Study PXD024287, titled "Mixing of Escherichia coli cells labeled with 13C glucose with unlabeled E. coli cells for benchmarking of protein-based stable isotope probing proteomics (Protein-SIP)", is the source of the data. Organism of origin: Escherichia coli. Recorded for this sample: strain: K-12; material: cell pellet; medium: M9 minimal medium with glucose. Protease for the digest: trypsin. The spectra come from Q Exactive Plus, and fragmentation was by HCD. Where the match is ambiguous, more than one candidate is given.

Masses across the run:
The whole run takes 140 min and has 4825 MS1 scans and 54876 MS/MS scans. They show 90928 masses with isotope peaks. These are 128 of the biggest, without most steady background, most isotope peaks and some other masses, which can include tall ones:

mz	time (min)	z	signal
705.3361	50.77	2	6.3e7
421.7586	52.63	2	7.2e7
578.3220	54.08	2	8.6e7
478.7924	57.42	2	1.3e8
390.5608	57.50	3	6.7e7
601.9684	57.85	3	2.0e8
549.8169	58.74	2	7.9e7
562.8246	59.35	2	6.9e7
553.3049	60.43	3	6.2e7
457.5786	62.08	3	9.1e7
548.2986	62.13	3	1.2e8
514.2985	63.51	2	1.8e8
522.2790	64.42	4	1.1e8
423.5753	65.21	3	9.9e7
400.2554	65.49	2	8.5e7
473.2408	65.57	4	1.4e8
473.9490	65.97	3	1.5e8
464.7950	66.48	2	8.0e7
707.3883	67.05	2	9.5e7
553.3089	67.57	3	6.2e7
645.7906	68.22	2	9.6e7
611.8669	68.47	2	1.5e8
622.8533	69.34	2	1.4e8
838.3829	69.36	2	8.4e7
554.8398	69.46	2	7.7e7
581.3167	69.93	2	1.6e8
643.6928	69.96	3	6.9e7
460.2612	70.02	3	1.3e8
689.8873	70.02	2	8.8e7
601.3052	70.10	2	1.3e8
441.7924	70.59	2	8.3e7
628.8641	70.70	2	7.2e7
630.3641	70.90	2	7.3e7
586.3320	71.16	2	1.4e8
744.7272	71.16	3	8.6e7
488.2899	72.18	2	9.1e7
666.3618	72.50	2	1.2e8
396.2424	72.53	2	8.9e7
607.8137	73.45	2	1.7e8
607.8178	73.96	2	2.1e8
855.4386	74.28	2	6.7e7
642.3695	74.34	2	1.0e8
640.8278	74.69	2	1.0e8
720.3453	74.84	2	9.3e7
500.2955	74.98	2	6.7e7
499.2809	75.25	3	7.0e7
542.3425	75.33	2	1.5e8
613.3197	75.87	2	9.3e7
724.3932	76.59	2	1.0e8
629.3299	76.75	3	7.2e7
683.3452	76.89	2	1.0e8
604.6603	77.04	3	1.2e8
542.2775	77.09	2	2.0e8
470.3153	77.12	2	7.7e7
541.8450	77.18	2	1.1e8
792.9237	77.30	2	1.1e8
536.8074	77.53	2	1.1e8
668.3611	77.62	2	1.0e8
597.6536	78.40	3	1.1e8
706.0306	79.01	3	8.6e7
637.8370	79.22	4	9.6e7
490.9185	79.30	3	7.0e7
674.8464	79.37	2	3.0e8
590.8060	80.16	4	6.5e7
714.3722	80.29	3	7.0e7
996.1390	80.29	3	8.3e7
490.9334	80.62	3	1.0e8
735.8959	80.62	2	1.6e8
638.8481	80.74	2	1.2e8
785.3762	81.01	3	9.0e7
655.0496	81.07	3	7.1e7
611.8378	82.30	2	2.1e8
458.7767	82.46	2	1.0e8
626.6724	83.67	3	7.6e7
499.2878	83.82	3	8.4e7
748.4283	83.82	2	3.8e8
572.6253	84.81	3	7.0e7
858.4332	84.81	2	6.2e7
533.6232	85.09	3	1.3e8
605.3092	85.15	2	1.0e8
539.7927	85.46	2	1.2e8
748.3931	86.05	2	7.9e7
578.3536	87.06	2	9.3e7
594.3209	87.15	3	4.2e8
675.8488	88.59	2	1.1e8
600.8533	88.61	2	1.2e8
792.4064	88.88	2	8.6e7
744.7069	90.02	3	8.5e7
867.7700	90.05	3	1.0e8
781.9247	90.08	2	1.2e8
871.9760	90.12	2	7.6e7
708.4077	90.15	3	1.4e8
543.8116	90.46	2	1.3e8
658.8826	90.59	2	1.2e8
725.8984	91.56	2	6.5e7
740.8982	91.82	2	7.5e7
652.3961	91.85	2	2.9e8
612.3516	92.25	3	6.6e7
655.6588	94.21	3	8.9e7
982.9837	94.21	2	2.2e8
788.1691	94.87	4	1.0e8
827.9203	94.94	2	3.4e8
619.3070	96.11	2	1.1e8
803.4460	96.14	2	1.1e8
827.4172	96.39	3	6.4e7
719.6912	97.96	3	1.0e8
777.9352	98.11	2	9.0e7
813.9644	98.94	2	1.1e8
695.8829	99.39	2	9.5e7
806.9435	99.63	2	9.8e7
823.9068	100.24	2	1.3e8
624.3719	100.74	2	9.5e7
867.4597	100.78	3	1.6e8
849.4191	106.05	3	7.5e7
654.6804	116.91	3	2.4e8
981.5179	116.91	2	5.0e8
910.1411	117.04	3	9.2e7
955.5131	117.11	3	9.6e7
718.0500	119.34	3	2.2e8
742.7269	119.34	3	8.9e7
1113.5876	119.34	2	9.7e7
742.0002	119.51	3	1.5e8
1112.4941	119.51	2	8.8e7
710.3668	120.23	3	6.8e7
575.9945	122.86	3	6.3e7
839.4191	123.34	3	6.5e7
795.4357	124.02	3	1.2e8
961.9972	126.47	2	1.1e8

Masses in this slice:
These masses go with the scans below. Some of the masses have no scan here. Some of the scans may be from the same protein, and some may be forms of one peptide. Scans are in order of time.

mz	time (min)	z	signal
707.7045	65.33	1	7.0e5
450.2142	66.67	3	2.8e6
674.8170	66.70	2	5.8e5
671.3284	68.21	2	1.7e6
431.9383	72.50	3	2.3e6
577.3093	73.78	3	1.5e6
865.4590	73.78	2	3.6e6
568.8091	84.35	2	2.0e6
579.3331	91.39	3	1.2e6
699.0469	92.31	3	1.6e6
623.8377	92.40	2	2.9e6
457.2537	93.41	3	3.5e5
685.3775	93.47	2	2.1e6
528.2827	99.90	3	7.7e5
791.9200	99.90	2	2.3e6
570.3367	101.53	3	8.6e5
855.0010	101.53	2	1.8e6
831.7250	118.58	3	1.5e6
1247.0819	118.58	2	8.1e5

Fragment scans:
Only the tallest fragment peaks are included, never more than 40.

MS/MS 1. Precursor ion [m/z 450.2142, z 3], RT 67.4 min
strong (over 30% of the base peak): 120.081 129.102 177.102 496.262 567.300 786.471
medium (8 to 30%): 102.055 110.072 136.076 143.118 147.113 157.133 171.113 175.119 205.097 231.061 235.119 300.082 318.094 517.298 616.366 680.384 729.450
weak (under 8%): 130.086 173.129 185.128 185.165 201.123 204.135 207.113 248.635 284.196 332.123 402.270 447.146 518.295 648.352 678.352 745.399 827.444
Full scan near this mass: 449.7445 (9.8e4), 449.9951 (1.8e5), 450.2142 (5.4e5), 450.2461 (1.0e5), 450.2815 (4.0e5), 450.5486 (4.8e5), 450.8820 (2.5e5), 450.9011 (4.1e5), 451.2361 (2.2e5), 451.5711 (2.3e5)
Annotated peaks: 175.119 = y1, 496.262 = y4, 248.635 = y4 2+, 567.300 = y5, 680.384 = y6, 205.097 = b2, 177.102 = a2, 157.133 = int. LA-CO, 185.128 = int. LA, 231.061 = int. DD, 235.119 = int. PH, 300.082 = int. DDS-H2O, 318.094 = int. DDS, 110.072 = imm H, 120.081 = imm F
Putative IDs:
  GFDDSFLAPHSR: 0.99
Protein: Homoserine O-succinyltransferase (metAS, P07623)

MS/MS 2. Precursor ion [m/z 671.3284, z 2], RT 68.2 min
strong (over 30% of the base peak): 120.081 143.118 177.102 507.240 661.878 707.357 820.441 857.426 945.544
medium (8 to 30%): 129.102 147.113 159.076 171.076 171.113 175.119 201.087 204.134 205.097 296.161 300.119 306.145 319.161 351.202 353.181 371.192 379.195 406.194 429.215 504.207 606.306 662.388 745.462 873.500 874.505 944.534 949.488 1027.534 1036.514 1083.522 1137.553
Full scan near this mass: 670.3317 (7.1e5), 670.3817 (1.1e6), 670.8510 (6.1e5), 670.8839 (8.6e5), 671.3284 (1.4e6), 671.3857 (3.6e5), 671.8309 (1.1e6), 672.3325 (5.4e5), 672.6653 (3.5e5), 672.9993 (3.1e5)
Annotated peaks: no assignments
Putative IDs: unidentified

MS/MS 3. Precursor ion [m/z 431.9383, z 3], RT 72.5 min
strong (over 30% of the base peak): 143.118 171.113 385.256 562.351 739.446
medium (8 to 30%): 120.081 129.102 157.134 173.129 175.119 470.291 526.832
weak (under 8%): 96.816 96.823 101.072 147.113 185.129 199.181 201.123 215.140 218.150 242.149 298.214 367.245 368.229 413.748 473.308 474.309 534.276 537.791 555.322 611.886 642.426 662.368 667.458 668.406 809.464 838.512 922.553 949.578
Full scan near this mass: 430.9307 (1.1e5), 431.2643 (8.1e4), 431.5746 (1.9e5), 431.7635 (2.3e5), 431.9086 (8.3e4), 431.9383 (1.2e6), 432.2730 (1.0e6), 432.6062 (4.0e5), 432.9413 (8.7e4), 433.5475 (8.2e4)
Annotated peaks: 175.119 = y1, 385.256 = y3, 413.748 = y7 2+, 470.291 = y8 2+, 526.832 = y9 2+, 562.351 = y10 2+, 611.886 = y11 2+, 171.113 = b2, 242.149 = b3, 367.245 = y3-H2O, 368.229 = y3-NH3, 809.464 = y7-NH3, 922.553 = y8-NH3, 143.118 = a2, 157.134 = int. AL-CO, 185.129 = int. AL, 298.214 = int. ALL
Putative IDs:
  AVALLAVRDPLR: 0.99
Protein: Copper-exporting P-type ATPase (copA, Q59385)

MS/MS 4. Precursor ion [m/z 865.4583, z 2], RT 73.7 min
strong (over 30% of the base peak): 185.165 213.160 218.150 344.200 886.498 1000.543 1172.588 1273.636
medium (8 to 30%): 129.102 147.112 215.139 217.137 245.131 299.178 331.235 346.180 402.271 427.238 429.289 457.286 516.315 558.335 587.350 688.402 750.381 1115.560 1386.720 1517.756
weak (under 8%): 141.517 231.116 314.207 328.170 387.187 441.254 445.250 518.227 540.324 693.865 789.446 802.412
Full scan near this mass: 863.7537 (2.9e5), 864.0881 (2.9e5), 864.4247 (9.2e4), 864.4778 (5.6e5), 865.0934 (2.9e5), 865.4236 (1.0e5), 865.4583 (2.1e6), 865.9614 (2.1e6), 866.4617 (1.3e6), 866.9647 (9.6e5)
Annotated peaks: 147.112 = y1, 218.150 = y2, 331.235 = y3, 402.271 = y4, 516.315 = y5, 587.350 = y6, 688.402 = y7, 789.446 = y8, 886.498 = y9, 1000.543 = y10, 1115.560 = y11, 1172.588 = y12, 1273.636 = y13, 1386.720 = y14, 693.865 = y14 2+, 1517.756 = y15, 213.160 = b2, 344.200 = b3, 457.286 = b4, 558.335 = b5, 129.102 = y1-H2O, 314.207 = y3-NH3, 750.381 = y15-H2O 2+, 540.324 = b5-H2O, 185.165 = a2, 429.289 = a4, 215.139 = int. LT, 217.137 = int. ML-CO, 231.116 = int. VM, 245.131 = int. ML, 328.170 = int. MLT-H2O, 346.180 = int. MLT, 387.187 = int. LTGD, 445.250 = int. VMLT
Putative IDs:
  LVMLTGDNPTTANAIAK: 0.99
Protein: Copper-exporting P-type ATPase (copA, Q59385)

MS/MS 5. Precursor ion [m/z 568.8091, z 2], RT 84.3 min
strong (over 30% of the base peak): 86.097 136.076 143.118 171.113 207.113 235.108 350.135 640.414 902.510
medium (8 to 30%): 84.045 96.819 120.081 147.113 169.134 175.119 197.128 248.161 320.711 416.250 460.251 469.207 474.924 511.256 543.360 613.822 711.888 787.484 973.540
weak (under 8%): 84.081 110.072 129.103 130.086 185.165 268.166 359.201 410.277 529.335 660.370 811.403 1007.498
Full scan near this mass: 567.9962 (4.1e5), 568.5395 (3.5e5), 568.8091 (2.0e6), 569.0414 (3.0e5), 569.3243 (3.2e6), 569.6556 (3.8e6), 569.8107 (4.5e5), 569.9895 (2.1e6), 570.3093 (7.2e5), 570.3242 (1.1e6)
Annotated peaks: 175.119 = y1, 543.360 = y5, 640.414 = y6, 320.711 = y6 2+, 787.484 = y7, 902.510 = y8, 973.540 = y9, 235.108 = b2, 350.135 = b3, 207.113 = a2, 86.097 = imm L/I, 120.081 = imm F, 136.076 = imm Y
Putative IDs:
  YADFPAALIR: 0.99
Protein: Homoserine O-succinyltransferase (metAS, P07623)

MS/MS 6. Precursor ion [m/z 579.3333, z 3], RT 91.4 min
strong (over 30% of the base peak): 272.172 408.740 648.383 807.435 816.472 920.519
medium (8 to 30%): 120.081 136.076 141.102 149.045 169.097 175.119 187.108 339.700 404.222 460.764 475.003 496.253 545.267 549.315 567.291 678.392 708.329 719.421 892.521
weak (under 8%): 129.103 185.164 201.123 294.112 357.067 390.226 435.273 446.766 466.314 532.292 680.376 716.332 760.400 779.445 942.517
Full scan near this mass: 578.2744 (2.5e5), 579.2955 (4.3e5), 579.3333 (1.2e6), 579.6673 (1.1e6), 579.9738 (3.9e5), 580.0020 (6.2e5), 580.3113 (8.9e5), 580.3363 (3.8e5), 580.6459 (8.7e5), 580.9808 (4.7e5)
Annotated peaks: 175.119 = y1, 435.273 = y3, 549.315 = y4, 648.383 = y5, 719.421 = y6, 816.472 = y7, 408.740 = y7 2+, 466.314 = b4, 678.392 = b6, 339.700 = b6 2+, 807.435 = b7, 404.222 = b7 2+, 920.519 = b8, 460.764 = b8 2+, 532.292 = y4-NH3, 779.445 = a7, 892.521 = a8, 141.102 = int. PA-CO, 169.097 = int. PA, 120.081 = imm F
Putative IDs:
  PIRVPDELPAVNFLR: 0.99
Protein: Homoserine O-succinyltransferase (metAS, P07623)

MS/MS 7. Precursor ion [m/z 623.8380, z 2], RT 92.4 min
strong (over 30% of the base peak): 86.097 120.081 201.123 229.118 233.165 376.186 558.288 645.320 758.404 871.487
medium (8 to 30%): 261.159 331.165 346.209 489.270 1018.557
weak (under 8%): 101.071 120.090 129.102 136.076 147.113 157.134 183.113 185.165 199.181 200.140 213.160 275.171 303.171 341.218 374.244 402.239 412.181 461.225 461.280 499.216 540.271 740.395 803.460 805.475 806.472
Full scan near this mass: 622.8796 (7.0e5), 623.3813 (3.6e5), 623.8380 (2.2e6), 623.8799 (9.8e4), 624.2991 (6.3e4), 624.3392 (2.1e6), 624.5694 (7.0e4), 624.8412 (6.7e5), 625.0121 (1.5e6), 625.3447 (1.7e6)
Annotated peaks: 147.113 = y1, 275.171 = y3, 346.209 = y4, 558.288 = y6, 645.320 = y7, 758.404 = y8, 871.487 = y9, 1018.557 = y10, 229.118 = b2, 376.186 = b3, 489.270 = b4, 129.102 = y1-H2O, 200.140 = y2-H2O, 740.395 = y8-H2O, 201.123 = a2, 233.165 = int. IF-CO, 261.159 = int. IF, 374.244 = int. IFL, 412.181 = int. PDAGA, 86.097 = imm L/I, 120.081 = imm F
Putative IDs:
  DIFLLSPDAGAK: 0.90

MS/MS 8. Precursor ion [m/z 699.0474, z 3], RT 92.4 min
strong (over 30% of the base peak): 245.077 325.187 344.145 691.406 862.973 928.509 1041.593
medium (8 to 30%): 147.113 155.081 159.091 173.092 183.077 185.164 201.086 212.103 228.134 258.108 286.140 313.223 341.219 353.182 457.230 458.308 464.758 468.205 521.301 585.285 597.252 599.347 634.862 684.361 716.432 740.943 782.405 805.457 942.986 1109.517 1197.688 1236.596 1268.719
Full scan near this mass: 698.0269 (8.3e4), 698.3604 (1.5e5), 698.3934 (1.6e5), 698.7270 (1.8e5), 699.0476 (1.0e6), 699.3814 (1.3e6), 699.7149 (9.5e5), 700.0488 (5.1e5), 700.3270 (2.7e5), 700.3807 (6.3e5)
Annotated peaks: 147.113 = y1, 716.432 = y7, 928.509 = y9, 464.758 = y9 2+, 1041.593 = y10, 521.301 = y10 2+, 1197.688 = y12, 599.347 = y12 2+, 1268.719 = y13, 634.862 = y13 2+, 691.406 = y14 2+, 740.943 = y15 2+, 805.457 = y16 2+, 862.973 = y17 2+, 201.086 = b2, 258.108 = b3, 313.223 = y3-H2O, 183.077 = b2-H2O, 353.182 = b4-H2O, 468.205 = b5-H2O, 597.252 = b6-H2O, 173.092 = a2, 228.134 = int. AGV, 245.077 = int. DE, 286.140 = int. GID, 341.219 = int. VIAG, 344.145 = int. DEV, 457.230 = int. IDEV
Putative IDs:
  EAGIDEVIAGVLPDGKAEAIK: 0.99
Protein: Copper-exporting P-type ATPase (copA, Q59385)

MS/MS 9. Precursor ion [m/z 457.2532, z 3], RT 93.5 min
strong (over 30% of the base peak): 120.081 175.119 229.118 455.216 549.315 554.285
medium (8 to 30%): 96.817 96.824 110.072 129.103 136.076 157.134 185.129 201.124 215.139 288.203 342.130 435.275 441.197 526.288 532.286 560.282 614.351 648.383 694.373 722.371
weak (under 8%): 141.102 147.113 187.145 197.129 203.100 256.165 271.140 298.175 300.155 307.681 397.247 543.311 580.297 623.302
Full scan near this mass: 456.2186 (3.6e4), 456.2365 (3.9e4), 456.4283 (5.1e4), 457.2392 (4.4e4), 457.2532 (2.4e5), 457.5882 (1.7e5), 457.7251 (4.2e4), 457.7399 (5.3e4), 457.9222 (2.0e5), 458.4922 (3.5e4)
Relative to scan 6, this peptide measures about 366.24 Da lighter. Recurring here: scan 6's y1, y3, y4 and y5. Moved by the same mass: that scan's b7 to 441.197 (b4 here), b8 to 554.285 (b5 here).
Annotated peaks: 175.119 = y1, 288.203 = y2, 435.275 = y3, 549.315 = y4, 648.383 = y5, 197.129 = b2, 441.197 = b4, 554.285 = b5, 722.371 = b7, 532.286 = y4-NH3, 526.288 = a5, 694.373 = a7, 342.130 = int. PDE, 455.216 = int. PDEL, 623.302 = int. PDELPA, 120.081 = imm F
Putative IDs:
  VPDELPAVNFLR: 0.99
Protein: Homoserine O-succinyltransferase (metAS, P07623)

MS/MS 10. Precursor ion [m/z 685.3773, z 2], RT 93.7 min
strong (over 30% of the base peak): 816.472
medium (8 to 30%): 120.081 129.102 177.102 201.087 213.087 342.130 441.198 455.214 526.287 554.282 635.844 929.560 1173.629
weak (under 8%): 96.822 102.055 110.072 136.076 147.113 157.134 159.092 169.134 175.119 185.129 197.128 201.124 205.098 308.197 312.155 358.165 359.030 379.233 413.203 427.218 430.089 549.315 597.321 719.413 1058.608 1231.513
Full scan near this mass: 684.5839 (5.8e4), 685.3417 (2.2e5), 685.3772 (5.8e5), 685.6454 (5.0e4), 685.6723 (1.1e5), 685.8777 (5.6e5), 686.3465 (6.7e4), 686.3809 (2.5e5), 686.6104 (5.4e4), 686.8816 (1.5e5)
Same neutral mass as scan 9, in a different charge state and at about the same time. The peaks in common include that scan's b2, b4, b5, y1 and y4.
Annotated peaks: 175.119 = y1, 549.315 = y4, 719.413 = y6, 816.472 = y7, 929.560 = y8, 1058.608 = y9, 1173.629 = y10, 635.844 = y11 2+, 197.128 = b2, 312.155 = b3, 441.198 = b4, 554.282 = b5, 169.134 = a2, 413.203 = a4, 526.287 = a5, 213.087 = int. PD, 342.130 = int. PDE, 455.214 = int. PDEL, 102.055 = imm E, 120.081 = imm F
Putative IDs:
  VPDELPAVNFLR: 0.99
Protein: Homoserine O-succinyltransferase (metAS, P07623)

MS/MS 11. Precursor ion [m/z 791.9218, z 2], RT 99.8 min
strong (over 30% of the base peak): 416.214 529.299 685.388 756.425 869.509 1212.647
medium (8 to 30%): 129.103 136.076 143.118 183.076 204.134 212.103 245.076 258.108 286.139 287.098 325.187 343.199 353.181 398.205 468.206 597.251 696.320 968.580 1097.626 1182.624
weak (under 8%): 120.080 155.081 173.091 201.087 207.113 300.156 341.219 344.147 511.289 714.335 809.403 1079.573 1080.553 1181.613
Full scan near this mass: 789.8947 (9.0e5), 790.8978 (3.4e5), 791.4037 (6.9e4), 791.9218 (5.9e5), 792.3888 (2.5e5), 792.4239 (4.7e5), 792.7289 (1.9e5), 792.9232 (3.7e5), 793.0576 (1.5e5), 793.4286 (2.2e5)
Compared with scan 8, the neutral mass is about 512.29 Da lighter. The peaks in common include scan 8's b2 and b3. Moved by the same mass: that scan's y7 to 204.134 (y2 here), y9 to 416.214 (y4 here), y10 to 529.299 (y5 here), y12 to 685.388 (y7 here), y13 to 756.425 (y8 here).
Annotated peaks: 204.134 = y2, 416.214 = y4, 529.299 = y5, 685.388 = y7, 756.425 = y8, 869.509 = y9, 968.580 = y10, 1097.626 = y11, 1212.647 = y12, 201.087 = b2, 258.108 = b3, 714.335 = b7, 129.103 = y1-H2O, 398.205 = y4-H2O, 511.289 = y5-H2O, 183.076 = b2-H2O, 353.181 = b4-H2O, 468.206 = b5-H2O, 597.251 = b6-H2O, 696.320 = b7-H2O, 809.403 = b8-H2O, 173.091 = a2, 245.076 = int. DE, 286.139 = int. GID, 341.219 = int. VIAG, 344.147 = int. DEV
Putative IDs:
  EAGIDEVIAGVLPDGK: 0.99
Protein: Copper-exporting P-type ATPase (copA, Q59385)

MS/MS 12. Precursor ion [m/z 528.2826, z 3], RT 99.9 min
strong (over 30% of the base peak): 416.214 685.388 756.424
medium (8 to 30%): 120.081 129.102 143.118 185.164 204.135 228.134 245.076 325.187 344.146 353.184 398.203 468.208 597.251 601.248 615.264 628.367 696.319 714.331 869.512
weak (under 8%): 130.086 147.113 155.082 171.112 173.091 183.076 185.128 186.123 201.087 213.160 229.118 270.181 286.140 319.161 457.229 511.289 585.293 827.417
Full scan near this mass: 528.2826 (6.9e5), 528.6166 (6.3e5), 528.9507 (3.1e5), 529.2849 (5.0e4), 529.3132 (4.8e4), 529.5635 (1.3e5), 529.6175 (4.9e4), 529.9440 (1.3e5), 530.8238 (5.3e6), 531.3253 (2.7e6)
The same neutral mass as scan 11, at another charge and at about the same time. The peaks in common include that scan's b2, b7, y2, y4, y7, y8 and y9.
Annotated peaks: 147.113 = y1, 204.135 = y2, 319.161 = y3, 416.214 = y4, 628.367 = y6, 685.388 = y7, 756.424 = y8, 869.512 = y9, 201.087 = b2, 615.264 = b6, 714.331 = b7, 827.417 = b8, 129.102 = y1-H2O, 130.086 = y1-NH3, 186.123 = y2-H2O, 398.203 = y4-H2O, 511.289 = y5-H2O, 183.076 = b2-H2O, 353.184 = b4-H2O, 468.208 = b5-H2O, 597.251 = b6-H2O, 696.319 = b7-H2O, 173.091 = a2, 143.118 = int. GI-CO, 171.112 = int. GI, 185.128 = int. IA, 185.164 = int. VI-CO, 213.160 = int. VI, 228.134 = int. AGV, 229.118 = int. ID, 245.076 = int. DE, 270.181 = int. GVL, 286.140 = int. GID, 344.146 = int. DEV, 457.229 = int. IDEV
Putative IDs:
  EAGIDEVIAGVLPDGK: 0.99
Protein: Copper-exporting P-type ATPase (copA, Q59385)

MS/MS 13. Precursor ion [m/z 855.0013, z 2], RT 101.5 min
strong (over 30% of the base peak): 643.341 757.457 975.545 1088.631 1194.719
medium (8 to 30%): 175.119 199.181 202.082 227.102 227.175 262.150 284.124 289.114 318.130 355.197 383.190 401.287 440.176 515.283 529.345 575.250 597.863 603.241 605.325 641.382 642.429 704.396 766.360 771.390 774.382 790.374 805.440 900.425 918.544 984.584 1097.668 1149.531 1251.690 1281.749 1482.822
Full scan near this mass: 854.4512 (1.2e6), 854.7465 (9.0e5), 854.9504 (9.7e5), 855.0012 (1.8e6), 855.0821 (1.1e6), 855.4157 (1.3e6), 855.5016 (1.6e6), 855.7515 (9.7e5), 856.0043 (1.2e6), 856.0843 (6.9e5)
Annotated peaks: 175.119 = y1, 401.287 = y3, 529.345 = y4, 642.429 = y5, 757.457 = y6, 984.584 = y8, 1097.668 = y9, 1194.719 = y10, 597.863 = y10 2+, 1281.749 = y11, 641.382 = y11 2+, 1482.822 = y13, 227.175 = b2, 515.283 = b5, 199.181 = a2, 202.082 = int. SN, 289.114 = int. SNS
Putative IDs:
  LLSNSPLQVDIQLLR: 0.99
Protein: Homoserine O-succinyltransferase (metAS, P07623)
Probable co-eluting peptide: GDIGNYLGLTVETISR/2 at m/z 854.45, with 262.150 = y2, 605.325 = y5, 704.396 = y6, 790.374 = b8, 805.440 = y7, 975.545 = y9, 1088.631 = y10, 1251.690 = y11

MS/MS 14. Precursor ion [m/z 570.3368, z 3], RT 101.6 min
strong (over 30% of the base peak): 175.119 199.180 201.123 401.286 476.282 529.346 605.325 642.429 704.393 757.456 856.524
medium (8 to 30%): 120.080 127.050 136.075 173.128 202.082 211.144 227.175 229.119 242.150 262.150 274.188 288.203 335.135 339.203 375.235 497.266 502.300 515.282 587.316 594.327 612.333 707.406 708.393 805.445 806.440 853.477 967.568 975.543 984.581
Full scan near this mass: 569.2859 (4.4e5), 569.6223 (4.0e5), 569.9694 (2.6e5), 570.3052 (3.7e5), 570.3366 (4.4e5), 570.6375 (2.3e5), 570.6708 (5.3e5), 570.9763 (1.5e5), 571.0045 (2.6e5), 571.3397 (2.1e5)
The same neutral mass as scan 13, at another charge and at about the same time. Shared peaks include scan 13's b2, b5, y1, y3, y4, y5, y6 and y8.
Annotated peaks: 175.119 = y1, 288.203 = y2, 401.286 = y3, 529.346 = y4, 642.429 = y5, 757.456 = y6, 856.524 = y7, 984.581 = y8, 227.175 = b2, 515.282 = b5, 612.333 = b6, 853.477 = b8, 497.266 = b5-H2O, 594.327 = b6-H2O, 707.406 = b7-H2O, 708.393 = b7-NH3, 199.180 = a2, 173.128 = int. LS-CO, 201.123 = int. LS, 202.082 = int. SN, 211.144 = int. PL, 229.119 = int. DI, 242.150 = int. LQ, 339.203 = int. PLQ
Putative IDs:
  LLSNSPLQVDIQLLR: 0.99
Protein: Homoserine O-succinyltransferase (metAS, P07623)
Probable co-eluting peptide: GDIGNYLGLTVETISR/3 at m/z 569.97, with 262.150 = y2, 375.235 = y3, 476.282 = y4, 605.325 = y5, 704.393 = y6, 805.445 = y7, 975.543 = y9

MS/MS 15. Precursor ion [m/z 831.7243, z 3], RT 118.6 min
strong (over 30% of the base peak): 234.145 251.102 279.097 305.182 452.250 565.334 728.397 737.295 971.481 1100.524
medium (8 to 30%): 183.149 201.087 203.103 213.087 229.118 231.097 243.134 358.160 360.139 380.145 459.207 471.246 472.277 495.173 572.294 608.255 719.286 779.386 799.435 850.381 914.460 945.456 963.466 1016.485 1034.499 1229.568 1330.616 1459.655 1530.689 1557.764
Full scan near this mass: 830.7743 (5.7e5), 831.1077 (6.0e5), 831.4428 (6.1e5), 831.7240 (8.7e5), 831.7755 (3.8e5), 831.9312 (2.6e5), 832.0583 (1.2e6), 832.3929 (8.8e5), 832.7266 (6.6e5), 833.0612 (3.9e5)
Annotated peaks: 234.145 = y2, 305.182 = y3, 452.250 = y4, 565.334 = y5, 728.397 = y6, 799.435 = y7, 914.460 = y8, 971.481 = y9, 1100.524 = y10, 1229.568 = y11, 1330.616 = y12, 1459.655 = y13, 1530.689 = y14, 279.097 = b2, 380.145 = b3, 495.173 = b4, 608.255 = b5, 737.295 = b6, 850.381 = b7, 963.466 = b8, 1034.499 = b9, 719.286 = b6-H2O, 945.456 = b8-H2O, 1016.485 = b9-H2O, 251.102 = a2, 201.087 = int. AE, 203.103 = int. ET-CO, 213.087 = int. ET-H2O, 229.118 = int. DL, 231.097 = int. ET, 243.134 = int. LE, 358.160 = int. DLE, 360.139 = int. ETE, 459.207 = int. TDLE, 471.246 = int. DLEI
Putative IDs:
  DYTDLEILAETEEGDAYLFASK: 0.99
Protein: Homoserine O-succinyltransferase (metAS, P07623)

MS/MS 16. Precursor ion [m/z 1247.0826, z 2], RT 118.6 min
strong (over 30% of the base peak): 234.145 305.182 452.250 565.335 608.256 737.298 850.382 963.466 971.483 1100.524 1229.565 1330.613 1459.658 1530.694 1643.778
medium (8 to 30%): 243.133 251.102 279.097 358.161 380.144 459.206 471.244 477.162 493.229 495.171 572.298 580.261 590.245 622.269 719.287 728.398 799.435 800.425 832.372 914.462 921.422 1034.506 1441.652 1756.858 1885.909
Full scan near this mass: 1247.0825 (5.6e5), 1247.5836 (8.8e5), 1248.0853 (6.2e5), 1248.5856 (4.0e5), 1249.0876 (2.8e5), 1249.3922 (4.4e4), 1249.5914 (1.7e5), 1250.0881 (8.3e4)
Same neutral mass as scan 15, at another charge and at about the same time. The peaks in common include scan 15's y7, y8, y9, y10, y11, y12, y13 and y14.
Annotated peaks: 234.145 = y2, 305.182 = y3, 452.250 = y4, 565.335 = y5, 728.398 = y6, 799.435 = y7, 914.462 = y8, 971.483 = y9, 1100.524 = y10, 1229.565 = y11, 1330.613 = y12, 1459.658 = y13, 1530.694 = y14, 1643.778 = y15, 1756.858 = y16, 1885.909 = y17, 279.097 = b2, 380.144 = b3, 495.171 = b4, 608.256 = b5, 737.298 = b6, 850.382 = b7, 963.466 = b8, 1034.506 = b9, 1441.652 = y13-H2O, 477.162 = b4-H2O, 590.245 = b5-H2O, 719.287 = b6-H2O, 832.372 = b7-H2O, 251.102 = a2, 580.261 = a5, 243.133 = int. LE, 358.161 = int. DLE, 459.206 = int. TDLE, 471.244 = int. DLEI, 493.229 = int. YTDL
Putative IDs:
  DYTDLEILAETEEGDAYLFASK: 0.99
Protein: Homoserine O-succinyltransferase (metAS, P07623)

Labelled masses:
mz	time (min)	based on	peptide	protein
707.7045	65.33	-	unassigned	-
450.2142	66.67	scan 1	GFDDSFLAPHSR	metAS
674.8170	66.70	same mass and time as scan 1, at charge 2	GFDDSFLAPHSR	metAS
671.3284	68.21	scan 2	unassigned	-
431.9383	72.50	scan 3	AVALLAVRDPLR	copA
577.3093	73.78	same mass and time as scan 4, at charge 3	LVMLTGDNPTTANAIAK	copA
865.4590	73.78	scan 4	LVMLTGDNPTTANAIAK	copA
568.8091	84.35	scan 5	YADFPAALIR	metAS
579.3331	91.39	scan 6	PIRVPDELPAVNFLR	metAS
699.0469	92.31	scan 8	EAGIDEVIAGVLPDGKAEAIK	copA
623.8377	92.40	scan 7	DIFLLSPDAGAK	-
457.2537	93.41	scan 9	VPDELPAVNFLR	metAS
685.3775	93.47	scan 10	VPDELPAVNFLR	metAS
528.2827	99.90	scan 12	EAGIDEVIAGVLPDGK	copA
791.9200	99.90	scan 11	EAGIDEVIAGVLPDGK	copA
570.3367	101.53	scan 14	LLSNSPLQVDIQLLR	metAS
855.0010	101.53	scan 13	LLSNSPLQVDIQLLR	metAS
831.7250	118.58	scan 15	DYTDLEILAETEEGDAYLFASK	metAS
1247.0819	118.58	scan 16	DYTDLEILAETEEGDAYLFASK	metAS

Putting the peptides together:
- Scans 1, 5, 6, 9, 10, 13, 14, 15 and 16: 6 peptides of Homoserine O-succinyltransferase (metAS, P07623). These scans cover residues 2-16, 57-71 and 182-225 of its 309 residues.
- Scans 3, 4, 8, 11 and 12: 4 peptides of Copper-exporting P-type ATPase (copA, Q59385). These scans cover residues 641-652 and 669-706 of its 834 residues.